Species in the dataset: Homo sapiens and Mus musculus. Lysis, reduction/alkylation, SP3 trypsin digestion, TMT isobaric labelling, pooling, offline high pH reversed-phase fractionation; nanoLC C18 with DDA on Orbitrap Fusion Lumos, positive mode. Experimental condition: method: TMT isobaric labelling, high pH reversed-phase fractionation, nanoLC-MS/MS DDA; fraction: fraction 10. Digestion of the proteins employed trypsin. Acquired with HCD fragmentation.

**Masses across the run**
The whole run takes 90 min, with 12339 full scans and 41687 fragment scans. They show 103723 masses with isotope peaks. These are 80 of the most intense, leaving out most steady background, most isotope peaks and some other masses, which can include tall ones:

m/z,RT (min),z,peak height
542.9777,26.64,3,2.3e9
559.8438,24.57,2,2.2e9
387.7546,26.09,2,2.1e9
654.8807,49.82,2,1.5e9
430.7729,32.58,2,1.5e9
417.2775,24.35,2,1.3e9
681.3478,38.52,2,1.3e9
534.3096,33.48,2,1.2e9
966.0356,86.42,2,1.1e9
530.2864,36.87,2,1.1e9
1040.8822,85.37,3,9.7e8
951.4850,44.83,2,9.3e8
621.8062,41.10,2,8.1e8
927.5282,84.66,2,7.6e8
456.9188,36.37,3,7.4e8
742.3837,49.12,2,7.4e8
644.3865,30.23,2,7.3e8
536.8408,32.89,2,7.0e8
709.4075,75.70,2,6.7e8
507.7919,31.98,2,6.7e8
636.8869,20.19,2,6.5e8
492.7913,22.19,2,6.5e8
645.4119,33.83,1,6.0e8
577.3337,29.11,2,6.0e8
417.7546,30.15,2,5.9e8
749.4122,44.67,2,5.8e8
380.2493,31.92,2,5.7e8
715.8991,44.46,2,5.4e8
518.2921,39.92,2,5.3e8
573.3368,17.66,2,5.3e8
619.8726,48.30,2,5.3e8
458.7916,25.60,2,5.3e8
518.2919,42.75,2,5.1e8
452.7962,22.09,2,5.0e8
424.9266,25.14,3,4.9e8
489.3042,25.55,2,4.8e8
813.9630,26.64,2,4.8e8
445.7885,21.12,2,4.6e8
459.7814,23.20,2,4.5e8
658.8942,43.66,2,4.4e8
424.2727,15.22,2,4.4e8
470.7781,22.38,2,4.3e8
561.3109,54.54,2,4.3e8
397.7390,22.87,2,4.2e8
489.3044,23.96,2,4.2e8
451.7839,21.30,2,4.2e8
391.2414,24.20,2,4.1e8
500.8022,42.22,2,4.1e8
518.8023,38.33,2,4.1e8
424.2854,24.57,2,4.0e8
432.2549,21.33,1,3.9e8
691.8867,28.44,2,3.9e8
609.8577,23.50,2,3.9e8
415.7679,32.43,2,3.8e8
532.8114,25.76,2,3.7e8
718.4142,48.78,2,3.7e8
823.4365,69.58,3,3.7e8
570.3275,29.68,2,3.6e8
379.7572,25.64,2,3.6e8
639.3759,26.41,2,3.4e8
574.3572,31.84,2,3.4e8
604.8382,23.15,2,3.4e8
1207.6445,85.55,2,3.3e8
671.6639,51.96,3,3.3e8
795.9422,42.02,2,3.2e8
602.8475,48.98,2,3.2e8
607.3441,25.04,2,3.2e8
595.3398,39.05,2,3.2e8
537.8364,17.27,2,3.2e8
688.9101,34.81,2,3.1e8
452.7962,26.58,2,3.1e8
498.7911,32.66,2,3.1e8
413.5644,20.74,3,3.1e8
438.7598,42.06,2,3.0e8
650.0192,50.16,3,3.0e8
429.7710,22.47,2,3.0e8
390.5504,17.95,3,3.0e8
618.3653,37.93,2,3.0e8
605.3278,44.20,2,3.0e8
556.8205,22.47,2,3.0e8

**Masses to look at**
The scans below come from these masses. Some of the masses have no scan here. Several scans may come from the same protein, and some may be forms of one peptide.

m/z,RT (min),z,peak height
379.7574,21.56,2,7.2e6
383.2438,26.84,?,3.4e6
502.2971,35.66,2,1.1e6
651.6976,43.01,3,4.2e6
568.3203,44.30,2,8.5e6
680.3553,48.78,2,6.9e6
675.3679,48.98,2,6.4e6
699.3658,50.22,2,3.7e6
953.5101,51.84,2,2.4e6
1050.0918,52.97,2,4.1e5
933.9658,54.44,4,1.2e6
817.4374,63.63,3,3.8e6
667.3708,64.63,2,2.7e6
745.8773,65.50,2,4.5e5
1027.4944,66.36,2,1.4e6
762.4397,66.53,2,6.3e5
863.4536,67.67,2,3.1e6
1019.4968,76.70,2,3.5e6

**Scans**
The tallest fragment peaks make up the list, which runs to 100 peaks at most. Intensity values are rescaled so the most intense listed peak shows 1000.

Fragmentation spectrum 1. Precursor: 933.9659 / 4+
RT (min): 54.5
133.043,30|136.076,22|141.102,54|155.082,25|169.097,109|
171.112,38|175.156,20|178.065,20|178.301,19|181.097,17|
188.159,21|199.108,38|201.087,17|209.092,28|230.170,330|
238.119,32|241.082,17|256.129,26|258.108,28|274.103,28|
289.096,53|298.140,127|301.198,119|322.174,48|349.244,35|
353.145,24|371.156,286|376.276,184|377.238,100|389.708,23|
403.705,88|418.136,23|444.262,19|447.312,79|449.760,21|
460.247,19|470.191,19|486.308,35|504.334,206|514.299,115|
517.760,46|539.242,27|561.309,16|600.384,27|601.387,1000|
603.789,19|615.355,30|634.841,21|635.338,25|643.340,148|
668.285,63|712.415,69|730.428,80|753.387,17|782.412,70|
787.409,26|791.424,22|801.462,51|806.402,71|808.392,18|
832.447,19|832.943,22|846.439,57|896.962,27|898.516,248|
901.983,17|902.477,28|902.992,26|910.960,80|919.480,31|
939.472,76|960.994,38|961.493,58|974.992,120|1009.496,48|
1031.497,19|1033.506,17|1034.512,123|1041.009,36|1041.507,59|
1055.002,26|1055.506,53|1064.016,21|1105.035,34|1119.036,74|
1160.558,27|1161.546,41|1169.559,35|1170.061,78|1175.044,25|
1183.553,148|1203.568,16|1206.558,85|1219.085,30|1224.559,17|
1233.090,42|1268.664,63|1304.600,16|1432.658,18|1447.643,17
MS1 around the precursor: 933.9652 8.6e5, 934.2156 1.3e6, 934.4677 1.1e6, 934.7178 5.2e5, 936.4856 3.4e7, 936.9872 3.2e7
Assignment: (+229.16)-FHEYLDGDK(+229.16)QEGAC(+57.02)QEVPTGDPAEPGAK(+229.16) - very strong
Protein: tRNA-dihydrouridine(47) synthase [NAD(P)(+)]-like (Dus3l, Q91XI1)
Peak annotations: immonium C(cam) 133.043, immonium Y 136.076, internal PA-CO 141.102, internal PG 155.082, internal PA 169.097, internal PT-CO 171.112, internal PT-H2O 181.097, internal PT 199.108, internal AE 201.087, cleaved tag 230.170, internal PTG-H2O 238.119, internal PTG 256.129, internal QE 258.108, internal TGD 274.103, internal C(+57.02)Q 289.096, internal PAE 298.140, y4 2+ 301.198, b3 2+ 322.174, a1 349.244, internal PTGD 371.156, y1 376.276, b1 377.238, b4 2+ 403.705, internal C(+57.02)QE 418.136, y2 447.312, y7 2+ 449.760, b5 2+ 460.247, a2 486.308, y3 504.334, b2 514.299, b6 2+ 517.760, internal PTGDPA 539.242, y4 601.387, b8 2+ 603.789, y11 2+ 634.841, y11 2+ isotope 635.338, b3 643.340, y5-H2O 712.415, y5 730.428, b9 2+ 782.412, y6 801.462, b4 806.402, b10 2+ 846.439, y7 898.516, b11 2+ 910.960, b5 919.480, b12 2+ 939.472, b13 2+ 974.992, b6 1034.512, b14 2+ 1055.002, b14 2+ isotope 1055.506, b15 2+ 1119.036, b16-NH3 2+ 1175.044, b16 2+ 1183.553, b8 1206.558, b17 2+ 1233.090, y11 1268.664

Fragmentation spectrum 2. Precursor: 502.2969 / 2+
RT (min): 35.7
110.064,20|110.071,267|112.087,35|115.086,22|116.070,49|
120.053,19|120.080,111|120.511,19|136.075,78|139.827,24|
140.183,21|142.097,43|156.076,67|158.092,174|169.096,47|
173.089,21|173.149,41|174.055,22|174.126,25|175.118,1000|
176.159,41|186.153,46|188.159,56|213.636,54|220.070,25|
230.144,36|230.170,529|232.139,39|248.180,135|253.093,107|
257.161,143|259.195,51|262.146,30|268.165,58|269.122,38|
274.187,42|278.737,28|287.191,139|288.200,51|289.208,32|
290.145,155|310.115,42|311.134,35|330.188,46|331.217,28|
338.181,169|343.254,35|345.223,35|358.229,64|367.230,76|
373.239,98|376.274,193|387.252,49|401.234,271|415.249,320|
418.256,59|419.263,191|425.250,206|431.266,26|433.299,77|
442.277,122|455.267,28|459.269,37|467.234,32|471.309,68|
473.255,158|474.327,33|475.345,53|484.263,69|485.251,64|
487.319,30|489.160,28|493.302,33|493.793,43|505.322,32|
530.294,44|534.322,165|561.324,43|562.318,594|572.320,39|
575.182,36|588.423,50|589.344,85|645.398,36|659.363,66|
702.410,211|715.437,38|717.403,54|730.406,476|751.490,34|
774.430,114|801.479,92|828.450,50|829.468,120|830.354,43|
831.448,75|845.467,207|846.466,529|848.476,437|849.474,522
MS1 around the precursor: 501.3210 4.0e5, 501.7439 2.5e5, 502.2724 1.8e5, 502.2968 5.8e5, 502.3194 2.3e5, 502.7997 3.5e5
Assignment: (+229.16)-GQFPAVR - very strong
Protein: Collagen alpha-3(VI) chain (Col6a3, E9PWQ3)
Peak annotations: immonium R-NH3 112.087, immonium F 120.080, y1-NH3 158.092, y1 175.118, cleaved tag 230.170, y2-NH3 257.161, a1 259.195, internal PAV 268.165, y2 274.187, b1 287.191, y3 345.223, a2 387.252, b2 415.249, y4-NH3 425.250, y4 442.277, a3 534.322, b3 562.318, y5-NH3 572.320, y5 589.344, b4 659.363, a5 702.410, y6 717.403, b5 730.406, a6 801.479, b6 829.468

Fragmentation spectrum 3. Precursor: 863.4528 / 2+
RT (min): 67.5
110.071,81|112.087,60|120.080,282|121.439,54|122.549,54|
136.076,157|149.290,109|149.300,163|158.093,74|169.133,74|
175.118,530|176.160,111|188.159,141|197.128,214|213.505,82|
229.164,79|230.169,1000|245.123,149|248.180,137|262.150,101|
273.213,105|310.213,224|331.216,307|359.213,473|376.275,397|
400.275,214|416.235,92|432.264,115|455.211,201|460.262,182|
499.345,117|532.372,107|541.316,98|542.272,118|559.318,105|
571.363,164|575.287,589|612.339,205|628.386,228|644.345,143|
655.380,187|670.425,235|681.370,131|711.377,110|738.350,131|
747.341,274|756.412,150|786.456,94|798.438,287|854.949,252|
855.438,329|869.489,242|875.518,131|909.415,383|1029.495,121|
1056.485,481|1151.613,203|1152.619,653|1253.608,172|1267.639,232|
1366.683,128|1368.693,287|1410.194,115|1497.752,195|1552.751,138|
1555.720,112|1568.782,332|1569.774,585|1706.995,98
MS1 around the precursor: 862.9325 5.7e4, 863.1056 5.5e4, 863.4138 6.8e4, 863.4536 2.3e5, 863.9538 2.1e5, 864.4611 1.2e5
Assignment: (+229.16)-ETDYNGFPVLVSR - very strong
Protein: H(+)/Cl(-) exchange transporter 4 (Clcn4, Q61418)
Peak annotations: immonium R-NH3 112.087, immonium F 120.080, immonium Y 136.076, y1-NH3 158.093, y1 175.118, cleaved tag 230.169, y2-NH3 245.123, y2 262.150, internal PVL 310.213, a1 331.216, b1 359.213, a2 432.264, b2 460.262, b3 575.287, y6 670.425, b4 738.350, precursor-NH3 2+ 854.949, b6 909.415, b7 1056.485, y10 1151.613

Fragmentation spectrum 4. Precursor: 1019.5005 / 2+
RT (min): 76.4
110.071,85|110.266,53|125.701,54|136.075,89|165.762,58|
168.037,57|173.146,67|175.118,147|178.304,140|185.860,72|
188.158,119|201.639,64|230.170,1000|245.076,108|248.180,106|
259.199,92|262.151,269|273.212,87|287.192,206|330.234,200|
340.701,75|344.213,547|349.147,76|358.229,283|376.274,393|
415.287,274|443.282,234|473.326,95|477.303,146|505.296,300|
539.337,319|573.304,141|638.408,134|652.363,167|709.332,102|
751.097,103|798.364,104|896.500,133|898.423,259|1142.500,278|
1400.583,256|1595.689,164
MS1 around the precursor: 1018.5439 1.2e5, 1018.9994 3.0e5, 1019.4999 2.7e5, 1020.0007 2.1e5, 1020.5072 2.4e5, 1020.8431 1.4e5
Assignment: (+229.16)-GAFFMDEDEEVYK(+229.16) - very strong
Protein: Microfibrillar-associated protein 1A (Mfap1a, C0HKD8) (or a close relative)
Peak annotations: immonium Y 136.075, cleaved tag 230.170, internal DE 245.076, a1 259.199, b1 287.192, a2 330.234, b2 358.229, y1 376.274, a3 477.303, b3 505.296, y2 539.337, y3 638.408, b4 652.363, y5 896.500, b6 898.423, b8 1142.500, b10 1400.583

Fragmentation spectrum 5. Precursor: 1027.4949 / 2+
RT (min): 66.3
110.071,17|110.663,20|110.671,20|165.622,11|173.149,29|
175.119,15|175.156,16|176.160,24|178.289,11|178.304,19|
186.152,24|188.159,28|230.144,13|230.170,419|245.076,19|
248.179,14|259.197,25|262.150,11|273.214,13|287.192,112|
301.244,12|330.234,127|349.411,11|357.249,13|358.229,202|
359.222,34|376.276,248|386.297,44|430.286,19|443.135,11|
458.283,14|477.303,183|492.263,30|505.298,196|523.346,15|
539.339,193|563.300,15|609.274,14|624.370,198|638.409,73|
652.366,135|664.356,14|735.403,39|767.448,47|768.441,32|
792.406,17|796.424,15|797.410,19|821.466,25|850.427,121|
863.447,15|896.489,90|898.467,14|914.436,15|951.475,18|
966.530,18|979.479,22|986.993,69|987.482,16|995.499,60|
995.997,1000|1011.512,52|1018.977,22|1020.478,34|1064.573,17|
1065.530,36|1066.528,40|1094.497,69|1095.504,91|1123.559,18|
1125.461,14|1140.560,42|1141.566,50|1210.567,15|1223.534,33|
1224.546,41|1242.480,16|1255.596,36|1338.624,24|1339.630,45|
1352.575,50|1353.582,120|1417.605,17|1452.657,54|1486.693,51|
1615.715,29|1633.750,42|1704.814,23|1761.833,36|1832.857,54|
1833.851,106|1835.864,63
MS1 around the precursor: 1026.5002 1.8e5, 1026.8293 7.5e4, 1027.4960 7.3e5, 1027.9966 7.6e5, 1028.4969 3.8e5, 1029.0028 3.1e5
Relative to scan 4, this peptide measures about 15.99 Da heavier. Recurring here: that scan's b1, b2, b3, b4, y1, y2, y3 and y5.
Assignment: (+229.16)-GAFFM(+15.99)DEDEEVYK(+229.16) - very strong
Protein: Microfibrillar-associated protein 1A (Mfap1a, C0HKD8) (or a close relative)
Peak annotations: cleaved tag 230.170, a1 259.197, b1 287.192, a2 330.234, b2 358.229, y1 376.276, a3 477.303, b3 505.298, y2 539.339, a4 624.370, y3 638.409, b4 652.366, b5-CH4SO 735.403, y4 767.448, b6-CH4SO 850.427, y5 896.489, b6 914.436, b7-CH4SO 979.479, precursor-CH4SO 2+ 995.499, y6 1011.512, precursor-NH3 2+ 1018.977, b8-CH4SO 1094.497, b8-CH4SO isotope 1095.504, y7 1140.560, y7 isotope 1141.566, b9-CH4SO 1223.534, b9-CH4SO isotope 1224.546, y8 1255.596, y9-CH4SO 1338.624, b10-CH4SO 1352.575

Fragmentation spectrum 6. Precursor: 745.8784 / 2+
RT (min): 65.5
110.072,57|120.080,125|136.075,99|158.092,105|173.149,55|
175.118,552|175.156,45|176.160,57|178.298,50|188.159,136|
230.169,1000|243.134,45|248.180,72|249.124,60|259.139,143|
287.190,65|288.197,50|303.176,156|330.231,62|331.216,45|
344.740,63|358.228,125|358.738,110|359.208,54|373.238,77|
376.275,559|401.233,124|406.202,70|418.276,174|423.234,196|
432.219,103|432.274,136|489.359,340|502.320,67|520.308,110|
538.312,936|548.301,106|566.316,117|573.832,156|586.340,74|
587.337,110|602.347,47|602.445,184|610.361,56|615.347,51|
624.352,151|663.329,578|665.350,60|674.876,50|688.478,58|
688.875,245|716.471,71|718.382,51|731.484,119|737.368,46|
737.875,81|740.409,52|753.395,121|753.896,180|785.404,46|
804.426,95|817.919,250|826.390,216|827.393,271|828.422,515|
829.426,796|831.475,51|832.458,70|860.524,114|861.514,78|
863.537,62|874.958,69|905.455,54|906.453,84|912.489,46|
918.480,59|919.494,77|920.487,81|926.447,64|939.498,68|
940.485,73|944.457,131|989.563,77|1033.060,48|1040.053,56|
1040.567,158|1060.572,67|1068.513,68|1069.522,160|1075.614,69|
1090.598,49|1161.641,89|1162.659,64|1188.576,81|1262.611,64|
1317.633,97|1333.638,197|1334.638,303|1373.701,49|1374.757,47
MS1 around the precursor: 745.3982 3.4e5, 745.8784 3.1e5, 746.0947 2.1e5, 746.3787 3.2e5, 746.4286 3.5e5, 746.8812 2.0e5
Assignment: (+229.16)-GNFN(+0.98)YIEFTR - very strong
Protein: Myosin regulatory light chain 12B (Myl12b, Q3THE2) (or a close relative)
Peak annotations: immonium F 120.080, immonium Y 136.075, y1-NH3 158.092, y1 175.118, cleaved tag 230.169, y2-NH3 259.139, b1 287.190, a2 373.238, b2 401.233, y3-NH3 406.202, y3 423.234, a3 520.308, b3 548.301, b4 663.329, precursor-NH3 2+ 737.368, precursor-NH3 2+ isotope 737.875, b5 826.390, y6 828.422, b7 1068.513

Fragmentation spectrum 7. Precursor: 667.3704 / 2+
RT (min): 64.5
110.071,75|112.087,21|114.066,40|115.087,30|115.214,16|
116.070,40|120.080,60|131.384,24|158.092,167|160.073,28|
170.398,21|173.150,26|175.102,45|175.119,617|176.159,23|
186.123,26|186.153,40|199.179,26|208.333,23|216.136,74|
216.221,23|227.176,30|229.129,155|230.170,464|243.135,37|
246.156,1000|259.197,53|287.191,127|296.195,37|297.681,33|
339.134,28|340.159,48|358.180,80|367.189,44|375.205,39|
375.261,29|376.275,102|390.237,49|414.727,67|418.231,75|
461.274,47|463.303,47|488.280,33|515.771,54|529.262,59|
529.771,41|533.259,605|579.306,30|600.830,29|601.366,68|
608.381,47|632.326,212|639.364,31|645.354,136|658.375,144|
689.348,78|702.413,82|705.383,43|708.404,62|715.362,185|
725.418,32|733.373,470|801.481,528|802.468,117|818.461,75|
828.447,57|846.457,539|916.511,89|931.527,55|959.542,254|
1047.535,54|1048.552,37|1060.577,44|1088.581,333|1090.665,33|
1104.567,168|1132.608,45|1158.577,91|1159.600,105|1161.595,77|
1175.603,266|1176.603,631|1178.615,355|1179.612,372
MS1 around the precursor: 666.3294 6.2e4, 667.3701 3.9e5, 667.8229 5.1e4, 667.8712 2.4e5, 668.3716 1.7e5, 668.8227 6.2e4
Assignment: (+229.16)-GMDVTLLEAR - very strong
Protein: Lysine-specific histone demethylase 1A (Kdm1a, Q6ZQ88)
Peak annotations: immonium R-NH3 112.087, y1-NH3 158.092, y1 175.119, internal LL-CO 199.179, internal LL 227.176, y2-NH3 229.129, cleaved tag 230.170, internal LE 243.135, y2 246.156, a1 259.197, b1 287.191, a2 390.237, b2 418.231, y4 488.280, b3 533.259, y5 601.366, b4 632.326, y6 702.413, a5 705.383, b5-H2O 715.362, b5 733.373, y7 801.481, a6 818.461, b6-H2O 828.447, b6 846.457, y8 916.511, b7 959.542, b8 1088.581

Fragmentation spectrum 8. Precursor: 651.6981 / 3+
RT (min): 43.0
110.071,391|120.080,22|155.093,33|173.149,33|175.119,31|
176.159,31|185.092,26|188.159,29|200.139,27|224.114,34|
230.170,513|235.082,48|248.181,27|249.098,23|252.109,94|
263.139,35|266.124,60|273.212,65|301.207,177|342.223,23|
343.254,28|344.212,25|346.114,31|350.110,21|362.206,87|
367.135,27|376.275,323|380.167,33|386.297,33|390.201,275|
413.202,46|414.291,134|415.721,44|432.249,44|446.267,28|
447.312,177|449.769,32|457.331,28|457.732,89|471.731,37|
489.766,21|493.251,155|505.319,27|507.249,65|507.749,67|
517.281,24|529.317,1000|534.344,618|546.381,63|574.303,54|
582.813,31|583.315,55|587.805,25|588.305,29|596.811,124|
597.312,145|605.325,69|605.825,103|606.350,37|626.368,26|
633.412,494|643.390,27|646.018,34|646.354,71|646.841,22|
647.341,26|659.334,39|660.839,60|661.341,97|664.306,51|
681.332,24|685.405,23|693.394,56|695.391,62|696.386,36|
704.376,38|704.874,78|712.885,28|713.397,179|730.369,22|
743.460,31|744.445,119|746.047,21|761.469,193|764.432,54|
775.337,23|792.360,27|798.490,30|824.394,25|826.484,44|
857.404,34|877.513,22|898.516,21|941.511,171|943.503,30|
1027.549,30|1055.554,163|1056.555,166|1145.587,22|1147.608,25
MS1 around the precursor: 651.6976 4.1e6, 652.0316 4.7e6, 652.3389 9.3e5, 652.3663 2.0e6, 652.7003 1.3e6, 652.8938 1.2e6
Assignment: (+229.16)-ALDPSLDNHQVSAK(+229.16) - very strong
Protein: Pre-mRNA-processing factor 17 (Cdc40, Q9DC48)
Peak annotations: immonium H 110.071, internal PS 185.092, internal NH-CO 224.114, cleaved tag 230.170, internal NH 252.109, internal HQ 266.124, a1 273.212, b1 301.207, internal DNH 367.135, y1 376.275, internal NHQ 380.167, a2 386.297, internal LDPS 413.202, b2 414.291, y2 447.312, y6 2+ 449.769, b3 529.317, y3 534.344, b9-H2O 2+ 587.805, b9-H2O 2+ isotope 588.305, b9 2+ 596.811, b9 2+ isotope 597.312, b4 626.368, y4 633.412, precursor-NH3 3+ 646.018, precursor-NH3 3+ isotope 646.354, b10 2+ 660.839, internal PSLDNH 664.306, a5 685.405, b5-H2O 695.391, y11-NH3 2+ 704.376, y11 2+ 712.885, b5 713.397, y5-H2O 743.460, y5-NH3 744.445, y5 761.469, a6 798.490, b6 826.484, b7 941.511, b8 1055.554, b8 isotope 1056.555

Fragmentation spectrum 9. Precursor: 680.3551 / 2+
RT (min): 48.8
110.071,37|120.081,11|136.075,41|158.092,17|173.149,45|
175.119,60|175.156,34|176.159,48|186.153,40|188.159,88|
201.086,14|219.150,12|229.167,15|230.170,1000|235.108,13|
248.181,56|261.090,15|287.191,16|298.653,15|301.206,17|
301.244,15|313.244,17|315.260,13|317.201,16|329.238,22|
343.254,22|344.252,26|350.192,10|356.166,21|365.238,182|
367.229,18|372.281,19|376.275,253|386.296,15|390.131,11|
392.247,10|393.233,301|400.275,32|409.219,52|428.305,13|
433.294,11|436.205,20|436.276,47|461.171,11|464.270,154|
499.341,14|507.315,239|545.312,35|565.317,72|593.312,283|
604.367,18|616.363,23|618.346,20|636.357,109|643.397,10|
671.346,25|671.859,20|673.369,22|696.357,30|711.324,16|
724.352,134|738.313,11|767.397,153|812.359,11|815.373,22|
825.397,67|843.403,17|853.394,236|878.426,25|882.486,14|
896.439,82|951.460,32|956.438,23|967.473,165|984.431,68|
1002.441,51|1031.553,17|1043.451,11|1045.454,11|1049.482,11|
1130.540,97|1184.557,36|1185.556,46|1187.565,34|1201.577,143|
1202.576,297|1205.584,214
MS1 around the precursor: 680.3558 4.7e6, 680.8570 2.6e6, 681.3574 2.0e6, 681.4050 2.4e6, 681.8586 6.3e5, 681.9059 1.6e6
Assignment: (+229.16)-YAEMEMK(+229.16) - very strong
Protein: Crooked neck-like protein 1 (Crnkl1, P63154)
Peak annotations: immonium Y 136.075, internal AE 201.086, cleaved tag 230.170, internal EM 261.090, a1 365.238, y1 376.275, internal EME 390.131, b1 393.233, a2 436.276, internal AEME 461.171, b2 464.270, y2 507.315, a3 565.317, b3 593.312, y3-H2O 618.346, y3 636.357, precursor-H2O 2+ 671.346, a4 696.357, b4 724.352, y4 767.397, a5 825.397, b5 853.394, y5-H2O 878.426, y5 896.439, a6 956.438, y6 967.473, b6 984.431

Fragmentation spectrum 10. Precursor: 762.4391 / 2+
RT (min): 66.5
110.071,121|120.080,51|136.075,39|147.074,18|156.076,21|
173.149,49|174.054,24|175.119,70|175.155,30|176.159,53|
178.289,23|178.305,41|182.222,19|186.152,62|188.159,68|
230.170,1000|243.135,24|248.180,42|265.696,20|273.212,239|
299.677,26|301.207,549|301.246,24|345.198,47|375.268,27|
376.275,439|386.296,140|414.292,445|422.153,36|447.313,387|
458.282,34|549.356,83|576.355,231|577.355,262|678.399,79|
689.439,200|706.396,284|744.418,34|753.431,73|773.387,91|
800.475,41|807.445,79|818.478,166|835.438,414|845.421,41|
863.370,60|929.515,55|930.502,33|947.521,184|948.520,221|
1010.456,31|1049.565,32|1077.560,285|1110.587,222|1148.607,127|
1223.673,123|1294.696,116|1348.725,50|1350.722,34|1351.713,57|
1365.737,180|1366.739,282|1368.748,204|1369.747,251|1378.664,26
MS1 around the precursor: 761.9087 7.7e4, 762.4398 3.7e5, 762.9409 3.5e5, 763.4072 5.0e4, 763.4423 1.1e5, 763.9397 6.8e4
Assignment: (+229.16)-ALYEELEAK(+229.16) - very strong
Protein: Crooked neck-like protein 1 (Crnkl1, P63154)
Peak annotations: immonium Y 136.075, cleaved tag 230.170, internal EL 243.135, a1 273.212, b1 301.207, y1 376.275, a2 386.296, b2 414.292, internal YEE 422.153, y2 447.313, a3 549.356, y3 576.355, b3 577.355, a4 678.399, y4 689.439, b4 706.396, precursor-H2O 2+ 753.431, y5-H2O 800.475, a5 807.445, y5 818.478, b5 835.438, y6-H2O 929.515, y6 947.521, b6 948.520, a7 1049.565, b7 1077.560, y7 1110.587, b8 1148.607, y8 1223.673

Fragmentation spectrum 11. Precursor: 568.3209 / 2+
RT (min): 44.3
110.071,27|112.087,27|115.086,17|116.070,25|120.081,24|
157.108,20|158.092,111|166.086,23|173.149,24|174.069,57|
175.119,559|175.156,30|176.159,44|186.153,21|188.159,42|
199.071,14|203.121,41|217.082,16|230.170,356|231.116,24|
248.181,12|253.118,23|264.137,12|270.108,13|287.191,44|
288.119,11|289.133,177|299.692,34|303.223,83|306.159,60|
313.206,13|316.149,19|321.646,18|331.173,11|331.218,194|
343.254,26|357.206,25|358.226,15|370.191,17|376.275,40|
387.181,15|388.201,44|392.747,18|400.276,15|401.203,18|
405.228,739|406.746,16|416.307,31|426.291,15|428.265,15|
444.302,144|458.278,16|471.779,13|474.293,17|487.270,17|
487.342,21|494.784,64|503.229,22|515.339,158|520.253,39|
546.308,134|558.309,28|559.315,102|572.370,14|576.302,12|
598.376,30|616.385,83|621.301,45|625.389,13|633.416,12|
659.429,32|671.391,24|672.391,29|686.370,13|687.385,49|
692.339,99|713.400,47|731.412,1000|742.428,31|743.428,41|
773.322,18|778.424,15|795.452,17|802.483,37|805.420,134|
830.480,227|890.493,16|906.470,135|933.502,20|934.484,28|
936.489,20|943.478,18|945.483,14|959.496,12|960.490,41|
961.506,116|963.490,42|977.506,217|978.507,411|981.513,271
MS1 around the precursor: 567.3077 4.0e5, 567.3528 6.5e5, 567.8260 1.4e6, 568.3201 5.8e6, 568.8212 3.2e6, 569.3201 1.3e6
Assignment: (+229.16)-TLATDVMR - very strong
Protein: H(+)/Cl(-) exchange transporter 4 (Clcn4, Q61418)
Peak annotations: immonium R-NH3 112.087, y1-H2O 157.108, y1-NH3 158.092, y1 175.119, internal TD-H2O 199.071, internal VM-CO 203.121, internal TD 217.082, cleaved tag 230.170, internal VM 231.116, internal ATD-H2O 270.108, internal ATD 288.119, y2-NH3 289.133, a1 303.223, y2 306.159, internal TDV 316.149, b1 331.218, y3-NH3 388.201, internal LATD 401.203, y3 405.228, a2 416.307, b2-H2O 426.291, b2 444.302, a3 487.342, y4-NH3 503.229, b3 515.339, y4 520.253, precursor-H2O 2+ 559.315, b4-H2O 598.376, b4 616.385, y5 621.301, y6 692.339, b5-H2O 713.400, b5 731.412, a6 802.483, y7 805.420, b6 830.480

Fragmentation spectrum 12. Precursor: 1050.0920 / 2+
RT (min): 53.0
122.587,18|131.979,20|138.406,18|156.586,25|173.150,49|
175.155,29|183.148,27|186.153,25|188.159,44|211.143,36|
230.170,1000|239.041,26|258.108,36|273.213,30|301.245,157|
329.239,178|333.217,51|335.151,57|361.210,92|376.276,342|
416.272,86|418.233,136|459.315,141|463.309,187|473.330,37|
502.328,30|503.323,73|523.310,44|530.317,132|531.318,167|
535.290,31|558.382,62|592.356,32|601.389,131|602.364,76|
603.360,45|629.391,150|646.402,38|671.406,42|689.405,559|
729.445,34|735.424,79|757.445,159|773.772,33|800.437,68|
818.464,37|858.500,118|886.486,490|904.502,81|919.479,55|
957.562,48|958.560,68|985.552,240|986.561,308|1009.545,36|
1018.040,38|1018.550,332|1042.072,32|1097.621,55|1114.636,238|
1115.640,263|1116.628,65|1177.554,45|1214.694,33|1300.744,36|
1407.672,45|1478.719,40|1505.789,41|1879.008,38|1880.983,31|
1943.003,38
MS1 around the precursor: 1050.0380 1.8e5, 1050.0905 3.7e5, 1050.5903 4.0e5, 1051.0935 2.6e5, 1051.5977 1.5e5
Assignment: (+229.16)-VSGGVQEVPLSQPESK(+229.16) - very strong
Protein: Collagen alpha-3(VI) chain (Col6a3, E9PWQ3)
Peak annotations: internal PL-CO 183.148, internal PL 211.143, cleaved tag 230.170, internal QE 258.108, a1 301.245, b1 329.239, y1 376.276, b2 416.272, y2 463.309, b4 530.317, y3 592.356, a5 601.389, b5 629.391, y4 689.405, a6 729.445, b6 757.445, y5-NH3 800.437, b7 886.486, y6 904.502, a8 957.562, b8 985.552, y8-NH3 1097.621, y8 1114.636, y8 isotope 1115.640

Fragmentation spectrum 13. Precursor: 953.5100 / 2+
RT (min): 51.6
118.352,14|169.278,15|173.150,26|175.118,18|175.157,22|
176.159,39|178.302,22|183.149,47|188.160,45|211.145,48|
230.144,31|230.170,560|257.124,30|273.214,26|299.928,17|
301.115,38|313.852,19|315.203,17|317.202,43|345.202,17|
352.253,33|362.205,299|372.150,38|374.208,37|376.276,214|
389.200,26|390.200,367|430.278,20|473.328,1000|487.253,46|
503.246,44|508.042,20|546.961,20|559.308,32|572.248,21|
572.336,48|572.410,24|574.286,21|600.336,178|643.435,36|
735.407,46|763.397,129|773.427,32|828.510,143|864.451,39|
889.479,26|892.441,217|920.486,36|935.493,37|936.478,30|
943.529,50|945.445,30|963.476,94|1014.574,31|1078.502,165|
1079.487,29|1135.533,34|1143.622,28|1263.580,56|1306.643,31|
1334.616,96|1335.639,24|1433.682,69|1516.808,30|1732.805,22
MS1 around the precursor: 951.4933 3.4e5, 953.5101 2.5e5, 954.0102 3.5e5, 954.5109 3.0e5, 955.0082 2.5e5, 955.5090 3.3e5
Assignment: (+229.16)-C(+57.02)PLYEAN(+0.98)GQAVPK(+229.16) - very strong
Protein: Lysine-specific histone demethylase 1A (Kdm1a, Q6ZQ88)
Peak annotations: internal PL-CO 183.149, internal PL 211.145, cleaved tag 230.170, internal GQA 257.124, internal N(+0.98)GQ 301.115, a1 362.205, internal AN(+0.98)GQ 372.150, internal PLY 374.208, y1 376.276, b1 390.200, y2 473.328, b2 487.253, internal PLYE 503.246, a3 572.336, internal PLYEA 574.286, b3 600.336, y4 643.435, a4 735.407, b4 763.397, y6 828.510, a5 864.451, b5 892.441, y7 943.529, b6 963.476, y8 1014.574, b7 1078.502, b8 1135.533, y9 1143.622, b9 1263.580, b10 1334.616, b11 1433.682, y12 1516.808

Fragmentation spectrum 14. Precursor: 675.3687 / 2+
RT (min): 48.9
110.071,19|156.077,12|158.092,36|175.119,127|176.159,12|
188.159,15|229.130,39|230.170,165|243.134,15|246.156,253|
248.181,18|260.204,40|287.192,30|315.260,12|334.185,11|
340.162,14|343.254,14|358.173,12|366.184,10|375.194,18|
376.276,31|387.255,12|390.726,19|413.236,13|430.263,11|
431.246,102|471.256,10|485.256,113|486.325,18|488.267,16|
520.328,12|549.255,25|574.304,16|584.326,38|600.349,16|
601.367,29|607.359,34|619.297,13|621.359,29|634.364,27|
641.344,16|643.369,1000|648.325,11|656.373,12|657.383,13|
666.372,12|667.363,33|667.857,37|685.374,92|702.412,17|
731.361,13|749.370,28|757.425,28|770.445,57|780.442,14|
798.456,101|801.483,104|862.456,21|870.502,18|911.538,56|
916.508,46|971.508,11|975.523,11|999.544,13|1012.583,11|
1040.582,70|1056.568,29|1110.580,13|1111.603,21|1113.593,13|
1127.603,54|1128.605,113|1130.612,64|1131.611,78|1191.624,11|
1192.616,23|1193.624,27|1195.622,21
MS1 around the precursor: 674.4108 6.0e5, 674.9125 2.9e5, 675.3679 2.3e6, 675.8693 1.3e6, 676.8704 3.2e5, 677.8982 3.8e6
Compared with scan 7, this peptide measures about 16.00 Da heavier. Recurring here: that scan's b1, y1, y2, y5, y6, y7 and y8. Moved by the same mass: that scan's b3 to 549.255, b4 to 648.325, b5 to 749.370, b6 to 862.456.
Assignment: (+229.16)-GM(+15.99)DVTLLEAR - very strong
Protein: Lysine-specific histone demethylase 1A (Kdm1a, Q6ZQ88)
Peak annotations: y1-NH3 158.092, y1 175.119, y2-NH3 229.130, cleaved tag 230.170, y2 246.156, b1 287.192, y3-NH3 358.173, y3 375.194, y4-NH3 471.256, b3-CH4SO 485.256, b3 549.255, b4-CH4SO 584.326, y5 601.367, precursor-CH4SO 2+ 643.369, b4 648.325, b5-CH4SO 685.374, y6 702.412, b5-H2O 731.361, b5 749.370, b6-CH4SO 798.456, y7 801.483, b6 862.456, b7-CH4SO 911.538, y8 916.508, y9-CH4SO 999.544, b8-CH4SO 1040.582

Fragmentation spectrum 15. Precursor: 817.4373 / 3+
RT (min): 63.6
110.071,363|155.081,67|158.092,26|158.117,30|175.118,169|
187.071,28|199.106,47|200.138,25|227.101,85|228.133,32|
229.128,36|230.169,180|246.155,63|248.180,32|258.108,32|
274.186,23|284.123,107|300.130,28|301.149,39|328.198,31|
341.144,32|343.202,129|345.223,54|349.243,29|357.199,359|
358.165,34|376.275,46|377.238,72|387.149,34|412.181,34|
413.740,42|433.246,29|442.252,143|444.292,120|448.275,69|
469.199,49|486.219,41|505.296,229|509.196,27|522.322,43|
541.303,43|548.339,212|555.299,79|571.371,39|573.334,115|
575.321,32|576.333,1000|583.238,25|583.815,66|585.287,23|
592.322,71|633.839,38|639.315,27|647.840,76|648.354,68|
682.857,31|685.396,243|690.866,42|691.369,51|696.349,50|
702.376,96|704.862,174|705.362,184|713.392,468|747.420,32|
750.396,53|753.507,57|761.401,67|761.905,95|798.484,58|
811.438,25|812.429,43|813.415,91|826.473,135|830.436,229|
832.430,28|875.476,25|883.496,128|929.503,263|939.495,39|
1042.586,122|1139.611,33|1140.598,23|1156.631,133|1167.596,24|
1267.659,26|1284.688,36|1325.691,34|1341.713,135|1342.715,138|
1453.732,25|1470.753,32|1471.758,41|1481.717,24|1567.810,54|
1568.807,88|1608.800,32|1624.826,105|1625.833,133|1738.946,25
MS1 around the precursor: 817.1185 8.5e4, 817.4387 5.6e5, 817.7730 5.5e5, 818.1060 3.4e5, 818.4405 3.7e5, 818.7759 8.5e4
Assignment: (+229.16)-FAGAHLGPEGQNLVQEEVVAR - very strong
Protein: tRNA-dihydrouridine(47) synthase [NAD(P)(+)]-like (Dus3l, Q91XI1)
Peak annotations: immonium H 110.071, internal GP 155.081, y1-NH3 158.092, y1 175.118, internal EG 187.071, internal PE-CO 199.106, internal NL-CO 200.138, internal PE 227.101, internal NL 228.133, y2-NH3 229.128, cleaved tag 230.169, y2 246.155, internal QE 258.108, internal GPE 284.123, internal GQN 300.130, y3-NH3 328.198, internal GPEG 341.144, y3 345.223, a1 349.243, b5 2+ 357.199, b1 377.238, internal QEE 387.149, internal PEGQ 412.181, b6 2+ 413.740, b7-H2O 2+ 433.246, b7 2+ 442.252, y4 444.292, b2 448.275, internal VQEE 486.219, b3 505.296, a4 548.339, b9 2+ 555.299, y5 573.334, b4 576.333, b10 2+ 583.815, y11-H2O 2+ 633.839, b11 2+ 647.840, a5 685.396, b12-NH3 2+ 696.349, y6 702.376, b12 2+ 704.862, b12 2+ isotope 705.362, b5 713.392, b13 2+ 761.401, b13 2+ isotope 761.905, a6 798.484, precursor-H2O 3+ 811.438, y7-H2O 812.429, y7-NH3 813.415, b6 826.473, y7 830.436, b7 883.496, y8 929.503, b16 2+ 939.495, y9 1042.586, y10-NH3 1139.611, y10 1156.631, y11-NH3 1267.659, y11 1284.688, y12 1341.713, y12 isotope 1342.715, y13-NH3 1453.732, y13 1470.753, y13 isotope 1471.758, y14 1567.810, y14 isotope 1568.807, y15 1624.826, y15 isotope 1625.833

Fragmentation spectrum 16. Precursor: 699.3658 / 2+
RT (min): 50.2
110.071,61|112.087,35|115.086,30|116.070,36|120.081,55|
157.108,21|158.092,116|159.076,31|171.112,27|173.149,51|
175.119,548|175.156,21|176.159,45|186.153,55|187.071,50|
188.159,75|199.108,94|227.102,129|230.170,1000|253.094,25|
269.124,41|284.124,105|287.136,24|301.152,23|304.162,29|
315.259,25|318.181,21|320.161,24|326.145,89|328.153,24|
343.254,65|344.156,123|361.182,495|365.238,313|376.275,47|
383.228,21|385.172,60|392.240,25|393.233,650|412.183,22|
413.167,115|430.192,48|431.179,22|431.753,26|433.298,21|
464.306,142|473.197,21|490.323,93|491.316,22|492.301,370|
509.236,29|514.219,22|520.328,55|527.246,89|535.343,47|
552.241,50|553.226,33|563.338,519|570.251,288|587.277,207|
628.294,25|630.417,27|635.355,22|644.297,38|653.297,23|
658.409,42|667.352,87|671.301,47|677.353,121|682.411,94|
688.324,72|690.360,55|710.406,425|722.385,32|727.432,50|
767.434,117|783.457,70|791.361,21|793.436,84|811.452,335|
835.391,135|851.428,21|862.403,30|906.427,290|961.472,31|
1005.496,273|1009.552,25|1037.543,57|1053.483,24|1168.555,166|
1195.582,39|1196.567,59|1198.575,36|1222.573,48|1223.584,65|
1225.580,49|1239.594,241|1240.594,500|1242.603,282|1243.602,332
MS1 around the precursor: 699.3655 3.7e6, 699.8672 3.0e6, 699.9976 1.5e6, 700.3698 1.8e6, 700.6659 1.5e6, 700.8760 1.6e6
Assignment: not identified

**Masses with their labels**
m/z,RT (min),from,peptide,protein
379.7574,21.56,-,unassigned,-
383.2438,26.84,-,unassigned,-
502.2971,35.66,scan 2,(+229.16)-GQFPAVR,Col6a3
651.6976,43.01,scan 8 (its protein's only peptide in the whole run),(+229.16)-ALDPSLDNHQVSAK(+229.16),Cdc40 (rests on one peptide)
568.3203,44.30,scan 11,(+229.16)-TLATDVMR,Clcn4
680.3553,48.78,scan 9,(+229.16)-YAEMEMK(+229.16),Crnkl1
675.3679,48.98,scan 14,(+229.16)-GM(+15.99)DVTLLEAR,Kdm1a
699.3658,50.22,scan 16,unassigned,-
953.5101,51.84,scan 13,(+229.16)-C(+57.02)PLYEAN(+0.98)GQAVPK(+229.16),Kdm1a
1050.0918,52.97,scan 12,(+229.16)-VSGGVQEVPLSQPESK(+229.16),Col6a3
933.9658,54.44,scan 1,(+229.16)-FHEYLDGDK(+229.16)QEGAC(+57.02)QEVPTGDPAEPGAK(+229.16),Dus3l
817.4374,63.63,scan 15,(+229.16)-FAGAHLGPEGQNLVQEEVVAR,Dus3l
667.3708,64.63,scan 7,(+229.16)-GMDVTLLEAR,Kdm1a
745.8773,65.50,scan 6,(+229.16)-GNFN(+0.98)YIEFTR,Myl12b (or a close relative)
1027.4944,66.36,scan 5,(+229.16)-GAFFM(+15.99)DEDEEVYK(+229.16),Mfap1a (or a close relative)
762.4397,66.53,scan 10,(+229.16)-ALYEELEAK(+229.16),Crnkl1
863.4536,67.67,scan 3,(+229.16)-ETDYNGFPVLVSR,Clcn4
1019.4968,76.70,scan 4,(+229.16)-GAFFMDEDEEVYK(+229.16),Mfap1a (or a close relative)

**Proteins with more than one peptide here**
- Scans 1 and 15: 2 peptides of tRNA-dihydrouridine(47) synthase [NAD(P)(+)]-like (Dus3l, Q91XI1). These scans cover residues 37-64 and 168-188 of its 637 residues.
- Scans 2 and 12: 2 peptides of Collagen alpha-3(VI) chain (Col6a3, E9PWQ3). These scans cover residues 819-834 and 849-855 of its 3284 residues.
- Scans 3 and 11: 2 peptides of H(+)/Cl(-) exchange transporter 4 (Clcn4, Q61418). These scans cover residues 581-588 and 615-627 of its 747 residues.
- Scans 7, 13 and 14: 2 peptides of Lysine-specific histone demethylase 1A (Kdm1a, Q6ZQ88). These scans cover residues 302-311 and 361-373 of its 853 residues.
- Scans 9 and 10: 2 peptides of Crooked neck-like protein 1 (Crnkl1, P63154). These scans cover residues 121-127 and 380-388 of its 690 residues.